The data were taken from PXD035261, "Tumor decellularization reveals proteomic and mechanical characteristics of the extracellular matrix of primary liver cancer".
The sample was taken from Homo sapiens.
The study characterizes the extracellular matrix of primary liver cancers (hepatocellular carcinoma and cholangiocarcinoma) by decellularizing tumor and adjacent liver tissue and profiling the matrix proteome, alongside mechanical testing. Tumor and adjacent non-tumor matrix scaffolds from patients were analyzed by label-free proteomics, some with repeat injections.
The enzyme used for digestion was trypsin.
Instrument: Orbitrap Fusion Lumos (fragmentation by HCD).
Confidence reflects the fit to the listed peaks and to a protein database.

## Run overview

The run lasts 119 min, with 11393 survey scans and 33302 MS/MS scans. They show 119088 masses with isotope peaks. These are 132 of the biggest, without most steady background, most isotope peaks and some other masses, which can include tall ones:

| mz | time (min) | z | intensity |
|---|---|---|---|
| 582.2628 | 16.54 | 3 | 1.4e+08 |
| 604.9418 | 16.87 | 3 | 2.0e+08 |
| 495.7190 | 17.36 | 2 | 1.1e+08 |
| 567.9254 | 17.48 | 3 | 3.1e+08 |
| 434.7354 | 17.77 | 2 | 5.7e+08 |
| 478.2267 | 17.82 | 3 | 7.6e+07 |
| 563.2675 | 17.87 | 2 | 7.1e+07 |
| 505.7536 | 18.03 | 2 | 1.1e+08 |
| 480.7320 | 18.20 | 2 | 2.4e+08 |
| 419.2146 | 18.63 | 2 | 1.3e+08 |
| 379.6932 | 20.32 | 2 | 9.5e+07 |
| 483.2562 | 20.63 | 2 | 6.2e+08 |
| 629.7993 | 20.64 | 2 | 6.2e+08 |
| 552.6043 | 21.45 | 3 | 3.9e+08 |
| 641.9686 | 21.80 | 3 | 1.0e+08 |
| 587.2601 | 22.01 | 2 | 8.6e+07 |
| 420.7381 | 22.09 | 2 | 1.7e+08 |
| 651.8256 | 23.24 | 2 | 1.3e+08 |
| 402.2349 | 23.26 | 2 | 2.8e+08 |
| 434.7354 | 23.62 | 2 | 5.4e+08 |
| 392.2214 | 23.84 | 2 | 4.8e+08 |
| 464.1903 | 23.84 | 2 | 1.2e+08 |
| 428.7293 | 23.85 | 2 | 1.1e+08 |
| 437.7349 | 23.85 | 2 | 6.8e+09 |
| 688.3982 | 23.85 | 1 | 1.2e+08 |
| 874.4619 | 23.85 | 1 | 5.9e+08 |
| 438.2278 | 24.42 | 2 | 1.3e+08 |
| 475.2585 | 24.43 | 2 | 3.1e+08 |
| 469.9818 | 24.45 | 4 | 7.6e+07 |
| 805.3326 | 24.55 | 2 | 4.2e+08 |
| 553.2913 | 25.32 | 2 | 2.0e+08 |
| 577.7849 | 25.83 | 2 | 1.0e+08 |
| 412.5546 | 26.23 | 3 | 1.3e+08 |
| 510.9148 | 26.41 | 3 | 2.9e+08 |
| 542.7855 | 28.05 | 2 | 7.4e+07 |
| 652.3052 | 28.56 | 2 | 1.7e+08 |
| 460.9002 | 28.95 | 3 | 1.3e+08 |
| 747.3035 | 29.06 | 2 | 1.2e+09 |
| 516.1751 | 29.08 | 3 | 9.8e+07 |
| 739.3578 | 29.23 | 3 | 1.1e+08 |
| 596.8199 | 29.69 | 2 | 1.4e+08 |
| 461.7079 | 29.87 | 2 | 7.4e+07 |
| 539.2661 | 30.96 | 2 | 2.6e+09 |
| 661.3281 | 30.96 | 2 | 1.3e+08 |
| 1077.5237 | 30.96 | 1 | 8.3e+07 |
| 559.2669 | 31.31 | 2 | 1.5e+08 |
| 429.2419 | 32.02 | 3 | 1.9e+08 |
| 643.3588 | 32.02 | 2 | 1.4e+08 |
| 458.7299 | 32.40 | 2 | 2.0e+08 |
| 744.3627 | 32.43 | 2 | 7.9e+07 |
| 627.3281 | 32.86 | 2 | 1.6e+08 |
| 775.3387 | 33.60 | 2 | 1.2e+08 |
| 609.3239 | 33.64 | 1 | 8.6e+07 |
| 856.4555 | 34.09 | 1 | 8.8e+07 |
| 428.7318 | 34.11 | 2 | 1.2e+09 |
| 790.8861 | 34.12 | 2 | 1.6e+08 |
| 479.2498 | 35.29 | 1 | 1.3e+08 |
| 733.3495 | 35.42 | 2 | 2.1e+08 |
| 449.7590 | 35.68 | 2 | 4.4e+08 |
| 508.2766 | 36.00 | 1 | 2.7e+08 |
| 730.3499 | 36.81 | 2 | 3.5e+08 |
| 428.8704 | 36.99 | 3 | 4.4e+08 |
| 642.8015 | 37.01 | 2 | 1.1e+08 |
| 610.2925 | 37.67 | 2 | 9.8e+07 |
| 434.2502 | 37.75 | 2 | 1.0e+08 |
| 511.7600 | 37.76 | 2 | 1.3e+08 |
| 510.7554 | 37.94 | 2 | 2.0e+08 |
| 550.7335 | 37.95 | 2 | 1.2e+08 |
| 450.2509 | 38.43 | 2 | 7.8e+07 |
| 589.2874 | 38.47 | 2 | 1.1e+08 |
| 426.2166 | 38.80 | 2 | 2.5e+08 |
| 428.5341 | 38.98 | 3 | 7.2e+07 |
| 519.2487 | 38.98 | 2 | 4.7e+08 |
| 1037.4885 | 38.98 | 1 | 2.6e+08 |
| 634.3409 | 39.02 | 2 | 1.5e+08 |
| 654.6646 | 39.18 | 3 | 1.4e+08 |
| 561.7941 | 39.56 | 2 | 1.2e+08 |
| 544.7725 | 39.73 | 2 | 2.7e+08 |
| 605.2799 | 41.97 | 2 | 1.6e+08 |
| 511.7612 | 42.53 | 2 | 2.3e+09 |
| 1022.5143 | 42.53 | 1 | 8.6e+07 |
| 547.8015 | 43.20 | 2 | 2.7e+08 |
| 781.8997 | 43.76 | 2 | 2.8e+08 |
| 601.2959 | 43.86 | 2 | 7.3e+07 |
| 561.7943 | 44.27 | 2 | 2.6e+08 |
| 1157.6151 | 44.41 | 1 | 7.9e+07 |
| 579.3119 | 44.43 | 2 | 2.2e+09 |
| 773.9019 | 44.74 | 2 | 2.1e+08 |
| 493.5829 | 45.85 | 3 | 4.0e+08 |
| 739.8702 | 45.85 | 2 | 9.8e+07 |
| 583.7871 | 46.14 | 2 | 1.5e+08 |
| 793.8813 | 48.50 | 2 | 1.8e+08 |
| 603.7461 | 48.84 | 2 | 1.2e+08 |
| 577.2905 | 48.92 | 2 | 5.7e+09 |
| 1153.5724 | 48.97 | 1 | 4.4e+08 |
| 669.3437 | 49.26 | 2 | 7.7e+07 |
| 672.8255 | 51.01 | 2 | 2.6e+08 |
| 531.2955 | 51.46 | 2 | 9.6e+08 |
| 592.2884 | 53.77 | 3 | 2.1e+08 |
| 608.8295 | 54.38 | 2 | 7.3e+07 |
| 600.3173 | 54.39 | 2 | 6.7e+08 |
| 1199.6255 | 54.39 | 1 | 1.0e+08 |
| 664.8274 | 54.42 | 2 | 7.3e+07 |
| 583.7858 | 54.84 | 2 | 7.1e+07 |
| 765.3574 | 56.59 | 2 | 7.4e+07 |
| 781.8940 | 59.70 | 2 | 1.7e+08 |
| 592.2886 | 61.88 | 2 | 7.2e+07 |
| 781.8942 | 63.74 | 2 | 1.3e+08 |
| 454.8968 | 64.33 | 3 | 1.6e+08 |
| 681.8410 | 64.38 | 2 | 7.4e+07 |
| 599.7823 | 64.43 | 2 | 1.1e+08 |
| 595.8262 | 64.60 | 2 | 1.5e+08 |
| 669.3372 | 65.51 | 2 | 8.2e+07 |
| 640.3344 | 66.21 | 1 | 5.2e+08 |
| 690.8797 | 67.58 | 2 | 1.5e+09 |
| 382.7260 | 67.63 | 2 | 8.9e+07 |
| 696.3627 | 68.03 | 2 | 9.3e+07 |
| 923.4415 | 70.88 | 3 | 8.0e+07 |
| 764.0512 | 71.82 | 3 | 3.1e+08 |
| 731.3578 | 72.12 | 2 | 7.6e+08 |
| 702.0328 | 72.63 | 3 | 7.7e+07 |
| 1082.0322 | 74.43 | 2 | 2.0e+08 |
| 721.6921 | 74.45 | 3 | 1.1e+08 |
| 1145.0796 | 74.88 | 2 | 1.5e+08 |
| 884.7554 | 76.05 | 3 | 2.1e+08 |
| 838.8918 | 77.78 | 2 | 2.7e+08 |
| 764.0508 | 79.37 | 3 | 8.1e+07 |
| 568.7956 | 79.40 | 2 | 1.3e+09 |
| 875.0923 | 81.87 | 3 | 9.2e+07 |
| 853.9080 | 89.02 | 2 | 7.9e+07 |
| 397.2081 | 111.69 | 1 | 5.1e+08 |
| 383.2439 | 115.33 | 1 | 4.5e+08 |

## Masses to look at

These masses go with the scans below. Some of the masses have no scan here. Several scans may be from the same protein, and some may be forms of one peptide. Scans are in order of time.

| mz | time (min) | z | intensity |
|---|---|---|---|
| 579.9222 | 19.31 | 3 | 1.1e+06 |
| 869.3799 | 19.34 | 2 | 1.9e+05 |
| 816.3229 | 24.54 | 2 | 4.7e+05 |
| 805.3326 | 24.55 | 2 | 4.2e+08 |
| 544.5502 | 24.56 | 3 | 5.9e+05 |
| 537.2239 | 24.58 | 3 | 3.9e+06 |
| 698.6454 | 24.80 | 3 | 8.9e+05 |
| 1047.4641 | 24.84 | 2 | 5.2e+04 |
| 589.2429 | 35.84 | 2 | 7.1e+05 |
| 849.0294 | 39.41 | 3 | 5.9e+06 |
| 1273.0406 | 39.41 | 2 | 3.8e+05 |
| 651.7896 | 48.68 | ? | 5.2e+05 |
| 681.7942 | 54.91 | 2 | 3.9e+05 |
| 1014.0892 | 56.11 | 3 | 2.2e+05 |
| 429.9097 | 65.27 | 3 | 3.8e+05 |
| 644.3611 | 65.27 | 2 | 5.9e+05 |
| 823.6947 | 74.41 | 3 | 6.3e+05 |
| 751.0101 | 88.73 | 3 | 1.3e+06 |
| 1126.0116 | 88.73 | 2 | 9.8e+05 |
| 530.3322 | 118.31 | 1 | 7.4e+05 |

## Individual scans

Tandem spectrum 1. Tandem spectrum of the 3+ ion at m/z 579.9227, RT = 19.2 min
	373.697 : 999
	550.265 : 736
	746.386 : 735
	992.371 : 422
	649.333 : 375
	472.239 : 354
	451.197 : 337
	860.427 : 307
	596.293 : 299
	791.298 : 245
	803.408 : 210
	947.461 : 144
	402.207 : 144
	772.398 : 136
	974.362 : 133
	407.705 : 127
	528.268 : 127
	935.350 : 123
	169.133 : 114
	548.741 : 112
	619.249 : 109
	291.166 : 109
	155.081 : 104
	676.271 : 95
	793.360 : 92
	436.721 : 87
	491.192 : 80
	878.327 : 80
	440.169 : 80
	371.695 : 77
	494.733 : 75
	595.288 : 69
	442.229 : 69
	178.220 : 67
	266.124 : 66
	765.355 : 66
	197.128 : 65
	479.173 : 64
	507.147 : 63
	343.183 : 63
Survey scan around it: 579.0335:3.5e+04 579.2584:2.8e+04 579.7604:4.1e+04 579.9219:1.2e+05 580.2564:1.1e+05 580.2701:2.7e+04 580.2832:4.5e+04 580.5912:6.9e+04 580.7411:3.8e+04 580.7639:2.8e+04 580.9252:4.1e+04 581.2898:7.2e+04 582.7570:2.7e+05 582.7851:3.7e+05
Candidate: KDSC(+57.02)QGDSGGPVVC(+57.02)SGK
Probability: 99%
Source protein: Serine protease 1 (PRSS1, P00760, Bos taurus), a common contaminant
Ion assignments:
155.081  int GP
169.133  int PV-CO
197.128  int PV
291.166  y(3)
373.697  y(7)++
402.207  y(8)++
451.197  y(4)
491.192  b(4)
550.265  y(5)
619.249  b(5)
649.333  y(6)
676.271  b(6)
746.386  y(7)
791.298  b(7)
803.408  y(8)
860.427  y(9)
878.327  b(8)
935.350  b(9)
947.461  y(10)
974.362  b(10)-H2O
992.371  b(10)

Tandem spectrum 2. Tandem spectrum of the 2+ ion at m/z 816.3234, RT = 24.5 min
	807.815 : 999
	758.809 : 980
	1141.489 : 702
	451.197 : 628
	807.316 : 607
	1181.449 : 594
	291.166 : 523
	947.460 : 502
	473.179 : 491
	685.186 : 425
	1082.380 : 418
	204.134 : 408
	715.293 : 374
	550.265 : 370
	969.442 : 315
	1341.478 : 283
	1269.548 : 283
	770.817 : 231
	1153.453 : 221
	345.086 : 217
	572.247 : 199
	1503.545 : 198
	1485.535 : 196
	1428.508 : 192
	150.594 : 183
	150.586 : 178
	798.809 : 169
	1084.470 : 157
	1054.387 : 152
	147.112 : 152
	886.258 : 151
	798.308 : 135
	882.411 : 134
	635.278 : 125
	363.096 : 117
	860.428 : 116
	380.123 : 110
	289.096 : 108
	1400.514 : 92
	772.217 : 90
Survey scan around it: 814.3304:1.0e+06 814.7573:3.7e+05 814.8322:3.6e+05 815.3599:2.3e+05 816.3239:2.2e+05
Against scan 1, the neutral mass is about 106.11 Da lighter. Recurring here: that scan's y(3), y(4), y(5), y(9) and y(10). Moved by the same mass: that scan's b(7) to 685.186 (b(6) here), b(8) to 772.217 (b(7) here), b(10) to 886.258 (b(9) here).
Candidate: DSC(+57.02)QGDSGGPVVC(+57.02)SGK, carrying a sodium ion in place of a proton (+21.982 Da) at an undetermined site
Probability: 90%
Source protein: Serine protease 1 (PRSS1, P00760, Bos taurus), a common contaminant
Ion assignments:
147.112  y(1)
204.134  y(2)
289.096  int C(+57.02)Q
291.166  y(3)
345.086  b(3)-H2O
363.096  b(3)
451.197  y(4)
550.265  y(5)
635.278  y(13)++
685.186  b(6)
715.293  y(14)++
758.809  y(15)++
772.217  b(7)
807.316  precursor-H2O++
807.815  precursor-NH3++
860.428  y(9)
886.258  b(9)
947.460  y(10)
1054.387  a(11)
1082.380  b(11)
1084.470  y(11)
1141.489  y(12)
1153.453  a(12)
1181.449  b(12)
1269.548  y(13)
1341.478  b(13)
1400.514  a(14)
1428.508  b(14)
1485.535  b(15)

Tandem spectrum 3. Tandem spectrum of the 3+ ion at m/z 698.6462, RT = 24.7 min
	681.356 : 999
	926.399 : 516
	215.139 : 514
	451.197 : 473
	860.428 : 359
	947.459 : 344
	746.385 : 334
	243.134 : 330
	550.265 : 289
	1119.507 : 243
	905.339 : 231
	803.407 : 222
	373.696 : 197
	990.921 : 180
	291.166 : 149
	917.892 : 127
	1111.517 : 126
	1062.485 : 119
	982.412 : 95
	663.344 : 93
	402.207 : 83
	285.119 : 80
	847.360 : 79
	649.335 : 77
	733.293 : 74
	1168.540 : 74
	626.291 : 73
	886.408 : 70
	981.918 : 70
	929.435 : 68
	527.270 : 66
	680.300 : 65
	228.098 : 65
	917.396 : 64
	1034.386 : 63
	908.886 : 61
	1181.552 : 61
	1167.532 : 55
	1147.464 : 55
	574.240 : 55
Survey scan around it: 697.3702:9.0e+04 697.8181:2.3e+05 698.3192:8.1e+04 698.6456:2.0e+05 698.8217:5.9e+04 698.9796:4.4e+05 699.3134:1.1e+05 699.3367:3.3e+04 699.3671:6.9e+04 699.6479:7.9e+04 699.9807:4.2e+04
Relative to scan 1, this peptide measures about 356.17 Da heavier. The peaks in common include that scan's y(5), y(6), y(7), y(7)++, y(8), y(8)++, y(9) and y(10). Moved by the same mass: scan 1's b(4) to 847.360 (b(8) here), b(7) to 1147.464 (b(11) here).
Candidate: LEGGKDSC(+57.02)QGDSGGPVVC(+57.02)SGK
Probability: 99%
Source protein: Serine protease 1 (PRSS1, P00760, Bos taurus), a common contaminant
Ion assignments:
215.139  a(2)
243.134  b(2)
291.166  y(3)
373.696  y(7)++
402.207  y(8)++
451.197  y(4)
550.265  y(5)
574.240  b(11)++
649.335  y(6)
746.385  y(7)
803.407  y(8)
847.360  b(8)
860.428  y(9)
917.396  y(19)-H2O++
917.892  y(19)-NH3++
926.399  y(19)++
947.459  y(10)
981.918  y(20)-H2O++
982.412  y(20)-NH3++
990.921  y(20)++
1062.485  y(11)
1119.507  y(12)
1147.464  b(11)

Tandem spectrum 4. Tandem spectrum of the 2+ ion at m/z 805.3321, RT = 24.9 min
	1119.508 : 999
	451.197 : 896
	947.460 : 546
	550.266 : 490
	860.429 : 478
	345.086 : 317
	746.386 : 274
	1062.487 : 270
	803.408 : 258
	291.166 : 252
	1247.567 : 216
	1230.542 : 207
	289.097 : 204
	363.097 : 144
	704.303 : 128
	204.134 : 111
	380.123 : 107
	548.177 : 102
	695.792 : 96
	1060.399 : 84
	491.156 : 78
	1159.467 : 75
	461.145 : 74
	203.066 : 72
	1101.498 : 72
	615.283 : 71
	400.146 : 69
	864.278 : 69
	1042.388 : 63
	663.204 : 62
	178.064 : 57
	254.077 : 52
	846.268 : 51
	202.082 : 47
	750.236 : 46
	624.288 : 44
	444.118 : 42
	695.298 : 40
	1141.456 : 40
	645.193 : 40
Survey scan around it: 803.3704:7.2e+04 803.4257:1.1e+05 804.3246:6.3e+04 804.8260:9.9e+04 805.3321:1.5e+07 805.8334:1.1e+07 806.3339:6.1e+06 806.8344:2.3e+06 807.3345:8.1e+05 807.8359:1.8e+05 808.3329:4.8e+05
Relative to scan 2, this peptide measures about 21.98 Da lighter. Shared peaks include scan 2's b(3), y(2), y(3), y(4), y(5), y(9) and y(10). Shifted by that mass: that scan's b(6) to 663.204, b(7) to 750.236, b(9) to 864.278, b(11) to 1060.399, b(12) to 1159.467.
Candidate: DSC(+57.02)QGDSGGPVVC(+57.02)SGK
Probability: 99%
Source protein: Serine protease 1 (PRSS1, P00760, Bos taurus), a common contaminant
Ion assignments:
202.082  int SGG
203.066  b(2)
204.134  y(2)
289.097  int C(+57.02)Q
291.166  y(3)
345.086  b(3)-H2O
363.097  b(3)
451.197  y(4)
461.145  int C(+57.02)QGD
491.156  b(4)
548.177  b(5)
550.266  y(5)
615.283  y(13)-H2O++
624.288  y(13)++
645.193  b(6)-H2O
663.204  b(6)
695.298  y(14)-H2O++
695.792  y(14)-NH3++
704.303  y(14)++
746.386  y(7)
750.236  b(7)
803.408  y(8)
846.268  b(9)-H2O
860.429  y(9)
864.278  b(9)
947.460  y(10)
1042.388  b(11)-H2O
1060.399  b(11)
1062.487  y(11)
1101.498  y(12)-H2O
1119.508  y(12)
1141.456  b(12)-H2O
1159.467  b(12)
1230.542  y(13)-NH3
1247.567  y(13)

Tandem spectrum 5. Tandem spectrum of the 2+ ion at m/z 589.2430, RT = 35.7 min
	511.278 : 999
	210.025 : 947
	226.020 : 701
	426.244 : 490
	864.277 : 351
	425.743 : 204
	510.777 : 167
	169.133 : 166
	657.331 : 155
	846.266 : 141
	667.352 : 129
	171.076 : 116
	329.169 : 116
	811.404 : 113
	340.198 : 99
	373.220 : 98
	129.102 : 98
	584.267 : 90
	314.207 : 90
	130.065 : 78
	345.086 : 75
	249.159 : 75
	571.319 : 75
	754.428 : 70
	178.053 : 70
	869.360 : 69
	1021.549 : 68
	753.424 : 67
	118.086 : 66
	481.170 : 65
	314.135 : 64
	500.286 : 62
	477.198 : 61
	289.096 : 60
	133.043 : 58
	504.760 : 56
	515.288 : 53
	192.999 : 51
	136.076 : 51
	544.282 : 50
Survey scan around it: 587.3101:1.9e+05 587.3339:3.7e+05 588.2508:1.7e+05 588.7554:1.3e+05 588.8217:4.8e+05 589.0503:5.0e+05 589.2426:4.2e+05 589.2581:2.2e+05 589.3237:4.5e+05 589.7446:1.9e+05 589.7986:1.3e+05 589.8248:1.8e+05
Relative to scan 4, this peptide measures about 432.18 Da lighter. Recurring here: that scan's b(9). Shifted by that mass: scan 4's y(5) to 118.086 (y(1) here), y(7) to 314.207 (y(3) here), y(10) to 515.288 (y(6) here).
Candidate: DSC(+57.02)QGDSGGPVV
Probability: 75%
Source protein: Serine protease 1 (PRSS1, P00760, Bos taurus) (or a close relative), a common contaminant, if the peptide is right
Ion assignments:
118.086  y(1)
133.043  C(cam) immonium
314.207  y(3)
345.086  b(3)-H2O
515.288  y(6)
846.266  b(9)-H2O
864.277  b(9)

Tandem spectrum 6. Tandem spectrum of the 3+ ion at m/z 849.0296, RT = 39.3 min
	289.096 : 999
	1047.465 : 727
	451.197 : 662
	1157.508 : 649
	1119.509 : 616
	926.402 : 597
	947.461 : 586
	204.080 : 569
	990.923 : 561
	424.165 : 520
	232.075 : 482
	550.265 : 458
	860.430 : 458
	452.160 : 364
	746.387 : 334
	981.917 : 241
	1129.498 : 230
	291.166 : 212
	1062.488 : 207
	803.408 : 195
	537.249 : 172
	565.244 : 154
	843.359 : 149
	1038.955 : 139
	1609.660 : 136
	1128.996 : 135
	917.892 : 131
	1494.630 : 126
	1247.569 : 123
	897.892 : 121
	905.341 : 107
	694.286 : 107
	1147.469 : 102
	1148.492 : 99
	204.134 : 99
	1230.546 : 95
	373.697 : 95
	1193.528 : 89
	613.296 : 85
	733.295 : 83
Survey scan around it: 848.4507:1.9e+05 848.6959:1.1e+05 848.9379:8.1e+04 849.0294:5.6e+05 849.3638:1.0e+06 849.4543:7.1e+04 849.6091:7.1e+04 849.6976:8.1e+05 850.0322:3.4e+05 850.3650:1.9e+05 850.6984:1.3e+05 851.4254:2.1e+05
Against scan 3, this peptide measures about 451.15 Da heavier. The peaks in common include that scan's y(7)++, y(8), y(9), y(10), y(11), y(12), y(19)++ and y(20)++. Moved by the same mass: that scan's b(2) to 694.286 (b(6) here).
Candidate: C(+57.02)AGYLEGGKDSC(+57.02)QGDSGGPVVC(+57.02)SGK
Probability: 99%
Source protein: Serine protease 1 (PRSS1, P00760, Bos taurus), a common contaminant
Ion assignments:
204.080  a(2)
204.134  y(2)
232.075  b(2)
289.096  b(3)
291.166  y(3)
373.697  y(7)++
424.165  a(4)
451.197  y(4)
452.160  b(4)
537.249  a(5)
550.265  y(5)
565.244  b(5)
694.286  b(6)
733.295  b(7)-H2O
746.387  y(7)
803.408  y(8)
843.359  precursor-NH3+++
860.430  y(9)
897.892  y(18)++
917.892  y(19)-NH3++
926.402  y(19)++
947.461  y(10)
981.917  y(20)-H2O++
990.923  y(20)++
1047.465  y(21)++
1062.488  y(11)
1119.509  y(12)
1128.996  y(22)++
1129.498  y(22)++ M+1
1148.492  y(23)-H2O++
1157.508  y(23)++
1230.546  y(13)-NH3
1247.569  y(13)
1494.630  y(15)
1609.660  y(16)

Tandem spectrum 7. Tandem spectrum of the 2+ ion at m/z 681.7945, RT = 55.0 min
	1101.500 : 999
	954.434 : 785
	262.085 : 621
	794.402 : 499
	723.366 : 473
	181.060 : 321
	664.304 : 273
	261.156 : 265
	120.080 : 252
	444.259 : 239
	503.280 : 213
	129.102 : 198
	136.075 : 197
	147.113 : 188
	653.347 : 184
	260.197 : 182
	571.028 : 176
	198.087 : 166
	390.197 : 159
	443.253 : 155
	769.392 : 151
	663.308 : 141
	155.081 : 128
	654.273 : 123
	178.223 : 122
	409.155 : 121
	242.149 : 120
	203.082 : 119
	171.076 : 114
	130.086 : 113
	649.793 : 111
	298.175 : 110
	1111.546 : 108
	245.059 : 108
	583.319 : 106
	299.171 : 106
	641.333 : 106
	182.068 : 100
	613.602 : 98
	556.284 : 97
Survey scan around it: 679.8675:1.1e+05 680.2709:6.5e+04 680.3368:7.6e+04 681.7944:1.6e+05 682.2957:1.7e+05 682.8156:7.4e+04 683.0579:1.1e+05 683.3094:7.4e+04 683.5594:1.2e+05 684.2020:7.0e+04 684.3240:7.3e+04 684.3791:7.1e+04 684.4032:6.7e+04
Candidate: NM(+15.99)FC(+57.02)AGYLEGGK
Probability: 99%
Source protein: Serine protease 1 (PRSS1, P00760, Bos taurus), a common contaminant
Ion assignments:
120.080  F immonium
129.102  y(1)-H2O
130.086  y(1)-NH3
136.075  Y immonium
147.113  y(1)
198.087  b(2)-CH4SO
245.059  b(2)-NH3
261.156  y(3)
262.085  b(2)
390.197  y(4)
409.155  b(3)
503.280  y(5)
649.793  precursor-CH4SO++
723.366  y(7)
794.402  y(8)
954.434  y(9)
1101.500  y(10)

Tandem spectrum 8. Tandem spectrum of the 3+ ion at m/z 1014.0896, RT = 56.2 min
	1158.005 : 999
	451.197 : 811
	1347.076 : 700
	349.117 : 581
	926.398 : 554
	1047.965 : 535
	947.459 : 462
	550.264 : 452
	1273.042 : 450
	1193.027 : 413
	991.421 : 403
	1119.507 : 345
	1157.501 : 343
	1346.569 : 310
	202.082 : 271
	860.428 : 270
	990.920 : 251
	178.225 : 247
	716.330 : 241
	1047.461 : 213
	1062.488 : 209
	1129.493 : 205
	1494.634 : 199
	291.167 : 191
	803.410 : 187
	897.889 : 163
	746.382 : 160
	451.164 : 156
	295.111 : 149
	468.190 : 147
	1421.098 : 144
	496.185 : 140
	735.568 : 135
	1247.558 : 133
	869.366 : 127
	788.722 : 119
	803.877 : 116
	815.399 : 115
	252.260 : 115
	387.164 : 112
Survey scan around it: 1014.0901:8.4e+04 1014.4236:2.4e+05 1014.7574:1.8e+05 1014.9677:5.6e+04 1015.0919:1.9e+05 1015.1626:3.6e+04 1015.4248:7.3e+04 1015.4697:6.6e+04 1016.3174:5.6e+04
Against scan 6, the neutral mass is about 495.18 Da heavier. Recurring here: scan 6's y(12), y(13), y(15), y(18)++, y(19)++, y(20)++, y(21)++ and y(23)++.
Candidate: SNM(+15.99)FC(+57.02)AGYLEGGKDSC(+57.02)QGDSGGPVVC(+57.02)SGK
Probability: 99%
Source protein: Serine protease 1 (PRSS1, P00760, Bos taurus), a common contaminant
Ion assignments:
202.082  b(2)
291.167  y(3)
295.111  int M(+15.99)F
349.117  b(3)
451.197  y(4)
468.190  a(4)
496.185  b(4)
550.264  y(5)
746.382  y(7)
803.410  y(8)
860.428  y(9)
869.366  y(17)++
897.889  y(18)++
926.398  y(19)++
947.459  y(10)
990.920  y(20)++
991.421  y(20)++ M+1
1047.461  y(21)++
1062.488  y(11)
1119.507  y(12)
1157.501  y(23)++
1193.027  y(24)++
1247.558  y(13)
1273.042  y(25)++
1346.569  y(26)++
1347.076  y(26)++ M+1
1494.634  y(15)

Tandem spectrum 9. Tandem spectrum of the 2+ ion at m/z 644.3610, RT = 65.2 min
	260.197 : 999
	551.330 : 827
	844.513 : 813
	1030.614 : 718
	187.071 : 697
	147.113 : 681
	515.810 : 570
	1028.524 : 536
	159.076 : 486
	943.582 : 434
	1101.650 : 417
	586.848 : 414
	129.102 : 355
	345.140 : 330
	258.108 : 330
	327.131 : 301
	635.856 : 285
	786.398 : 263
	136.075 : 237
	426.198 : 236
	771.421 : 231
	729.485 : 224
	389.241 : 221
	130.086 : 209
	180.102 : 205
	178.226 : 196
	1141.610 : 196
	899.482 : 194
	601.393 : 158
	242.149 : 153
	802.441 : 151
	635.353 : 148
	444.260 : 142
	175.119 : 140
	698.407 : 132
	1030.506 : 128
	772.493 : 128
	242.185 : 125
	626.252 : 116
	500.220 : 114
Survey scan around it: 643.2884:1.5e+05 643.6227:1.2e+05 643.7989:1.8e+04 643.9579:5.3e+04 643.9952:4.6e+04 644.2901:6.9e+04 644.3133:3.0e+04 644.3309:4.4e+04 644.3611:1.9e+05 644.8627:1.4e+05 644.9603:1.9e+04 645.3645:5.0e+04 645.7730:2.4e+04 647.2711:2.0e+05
Candidate: DAASVDKVLELK
Probability: 99%
Source protein: Heterogeneous nuclear ribonucleoprotein D-like (HNRNPDL, O14979)
Ion assignments:
129.102  y(1)-H2O
130.086  y(1)-NH3
147.113  y(1)
159.076  a(2)
187.071  b(2)
242.185  y(2)-H2O
258.108  b(3)
260.197  y(2)
327.131  b(4)-H2O
345.140  b(4)
389.241  y(3)
426.198  b(5)-H2O
515.810  y(9)++
551.330  y(10)++
586.848  y(11)++
601.393  y(5)
635.353  precursor-H2O++
729.485  y(6)
786.398  b(8)
844.513  y(7)
899.482  b(9)
943.582  y(8)
1028.524  b(10)
1030.614  y(9)
1101.650  y(10)
1141.610  b(11)

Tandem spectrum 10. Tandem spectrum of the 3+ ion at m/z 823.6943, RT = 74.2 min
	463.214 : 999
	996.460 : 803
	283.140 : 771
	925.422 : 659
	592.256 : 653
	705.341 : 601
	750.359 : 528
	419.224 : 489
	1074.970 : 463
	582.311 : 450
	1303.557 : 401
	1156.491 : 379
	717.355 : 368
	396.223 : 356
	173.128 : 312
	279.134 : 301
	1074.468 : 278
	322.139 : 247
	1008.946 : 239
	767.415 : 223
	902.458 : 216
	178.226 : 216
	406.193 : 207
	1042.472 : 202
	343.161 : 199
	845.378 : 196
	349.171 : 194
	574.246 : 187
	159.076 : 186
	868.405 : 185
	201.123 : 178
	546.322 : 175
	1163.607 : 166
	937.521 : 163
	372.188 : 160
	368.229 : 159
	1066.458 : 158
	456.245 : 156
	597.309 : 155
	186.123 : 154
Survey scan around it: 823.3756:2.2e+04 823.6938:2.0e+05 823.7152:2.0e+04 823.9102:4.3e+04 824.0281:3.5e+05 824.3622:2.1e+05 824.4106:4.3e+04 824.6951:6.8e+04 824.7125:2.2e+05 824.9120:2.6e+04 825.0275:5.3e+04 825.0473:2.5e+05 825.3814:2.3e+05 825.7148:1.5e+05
Candidate: SAYPGQITSNM(+15.99)FC(+57.02)AGYLEGGKDS
Probability: 75%
Runners-up: SAYP(+15.99)GQITSNMFC(+57.02)AGYLEGGKDS (confidence 25%)
The peaks do not settle the modification site.
Source protein: Serine protease 1 (PRSS1, P00760, Bos taurus), a common contaminant
Ion assignments for the leading candidate:
159.076  b(2)
186.123  int GK
283.140  int PGQ
322.139  b(3)
349.171  y(3)
372.188  int EGGK
396.223  int PGQI
406.193  y(4)
463.214  y(5)
574.246  y(6)-H2O
592.256  y(6)
705.341  y(7)
717.355  b(7)
868.405  y(8)
925.422  y(9)
996.460  y(10)
1042.472  y(20)-CH4SO++
1074.468  y(20)++
1074.970  y(20)++ M+1
1156.491  y(11)
1303.557  y(12)

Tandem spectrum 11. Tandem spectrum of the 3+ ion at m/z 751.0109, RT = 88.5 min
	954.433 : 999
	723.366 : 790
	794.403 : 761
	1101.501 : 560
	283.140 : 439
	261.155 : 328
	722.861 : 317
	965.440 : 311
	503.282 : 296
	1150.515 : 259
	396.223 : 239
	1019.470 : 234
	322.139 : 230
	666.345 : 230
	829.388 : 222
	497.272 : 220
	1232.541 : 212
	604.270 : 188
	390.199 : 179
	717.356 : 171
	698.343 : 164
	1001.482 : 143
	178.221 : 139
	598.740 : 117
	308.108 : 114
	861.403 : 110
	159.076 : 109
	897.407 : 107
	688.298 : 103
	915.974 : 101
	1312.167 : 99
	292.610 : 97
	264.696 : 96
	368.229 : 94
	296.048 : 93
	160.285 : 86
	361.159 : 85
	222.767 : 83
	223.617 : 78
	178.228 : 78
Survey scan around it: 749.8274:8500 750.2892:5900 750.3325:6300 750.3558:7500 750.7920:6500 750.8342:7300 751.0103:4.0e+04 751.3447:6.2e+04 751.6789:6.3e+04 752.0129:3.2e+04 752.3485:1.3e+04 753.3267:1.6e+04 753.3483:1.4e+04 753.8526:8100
Relative to scan 7, this peptide measures about 888.44 Da heavier. The peaks in common include scan 7's y(3), y(4), y(5), y(7), y(8), y(9) and y(10). Moved by the same mass: that scan's b(2) to 1150.515 (b(11) here).
Candidate: SAYPGQITSNMFC(+57.02)AGYLEGGK
Probability: 99%
Source protein: Serine protease 1 (PRSS1, P00760, Bos taurus), a common contaminant
Ion assignments:
159.076  b(2)
261.155  y(3)
283.140  int PGQ
308.108  int FC(+57.02)
322.139  b(3)
390.199  y(4)
396.223  int PGQI
497.272  int PGQIT
503.282  y(5)
604.270  b(6)
666.345  y(6)
717.356  b(7)
723.366  y(7)
794.403  y(8)
954.433  y(9)
965.440  y(18)++
1019.470  b(10)
1101.501  y(10)
1150.515  b(11)
1232.541  y(11)

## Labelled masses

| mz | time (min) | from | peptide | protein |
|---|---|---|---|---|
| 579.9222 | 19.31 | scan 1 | KDSC(+57.02)QGDSGGPVVC(+57.02)SGK | PRSS1 of Bos taurus, a contaminant |
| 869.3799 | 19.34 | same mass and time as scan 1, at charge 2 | KDSC(+57.02)QGDSGGPVVC(+57.02)SGK | PRSS1 of Bos taurus, a contaminant |
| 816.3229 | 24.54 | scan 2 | DSC(+57.02)QGDSGGPVVC(+57.02)SGK with a sodium ion in place of a proton (+21.982 Da) (unlocalised) | PRSS1 of Bos taurus, a contaminant |
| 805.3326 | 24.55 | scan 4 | DSC(+57.02)QGDSGGPVVC(+57.02)SGK | PRSS1 of Bos taurus, a contaminant |
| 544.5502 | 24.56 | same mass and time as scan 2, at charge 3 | DSC(+57.02)QGDSGGPVVC(+57.02)SGK with a sodium ion in place of a proton (+21.982 Da); the site is not settled | PRSS1 of Bos taurus, a contaminant |
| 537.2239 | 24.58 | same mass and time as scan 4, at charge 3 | DSC(+57.02)QGDSGGPVVC(+57.02)SGK | PRSS1 of Bos taurus, a contaminant |
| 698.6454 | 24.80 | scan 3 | LEGGKDSC(+57.02)QGDSGGPVVC(+57.02)SGK | PRSS1 of Bos taurus, a contaminant |
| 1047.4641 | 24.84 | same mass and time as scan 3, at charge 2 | LEGGKDSC(+57.02)QGDSGGPVVC(+57.02)SGK | PRSS1 of Bos taurus, a contaminant |
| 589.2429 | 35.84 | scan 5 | DSC(+57.02)QGDSGGPVV (uncertain) | PRSS1 of Bos taurus (or a close relative), a contaminant, if the peptide is right |
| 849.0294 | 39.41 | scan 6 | C(+57.02)AGYLEGGKDSC(+57.02)QGDSGGPVVC(+57.02)SGK | PRSS1 of Bos taurus, a contaminant |
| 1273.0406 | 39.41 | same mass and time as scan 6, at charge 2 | C(+57.02)AGYLEGGKDSC(+57.02)QGDSGGPVVC(+57.02)SGK | PRSS1 of Bos taurus, a contaminant |
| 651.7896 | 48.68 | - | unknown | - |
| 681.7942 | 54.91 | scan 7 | NM(+15.99)FC(+57.02)AGYLEGGK | PRSS1 of Bos taurus, a contaminant |
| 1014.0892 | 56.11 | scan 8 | SNM(+15.99)FC(+57.02)AGYLEGGKDSC(+57.02)QGDSGGPVVC(+57.02)SGK | PRSS1 of Bos taurus, a contaminant |
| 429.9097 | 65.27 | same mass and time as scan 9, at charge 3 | DAASVDKVLELK | HNRNPDL |
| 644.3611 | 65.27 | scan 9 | DAASVDKVLELK | HNRNPDL |
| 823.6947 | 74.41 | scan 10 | SAYPGQITSNM(+15.99)FC(+57.02)AGYLEGGKDS (site uncertain) | PRSS1 of Bos taurus, a contaminant |
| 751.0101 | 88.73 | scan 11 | SAYPGQITSNMFC(+57.02)AGYLEGGK | PRSS1 of Bos taurus, a contaminant |
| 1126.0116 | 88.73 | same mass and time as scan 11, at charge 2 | SAYPGQITSNMFC(+57.02)AGYLEGGK | PRSS1 of Bos taurus, a contaminant |
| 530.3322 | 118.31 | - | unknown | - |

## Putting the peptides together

- Scans 1, 2, 3, 4, 6, 7, 8, 10 and 11: 8 peptides of Serine protease 1 (PRSS1, P00760, Bos taurus), a common contaminant. These scans cover residues 173-209 of its 246 residues. Scan 5 may belong here too.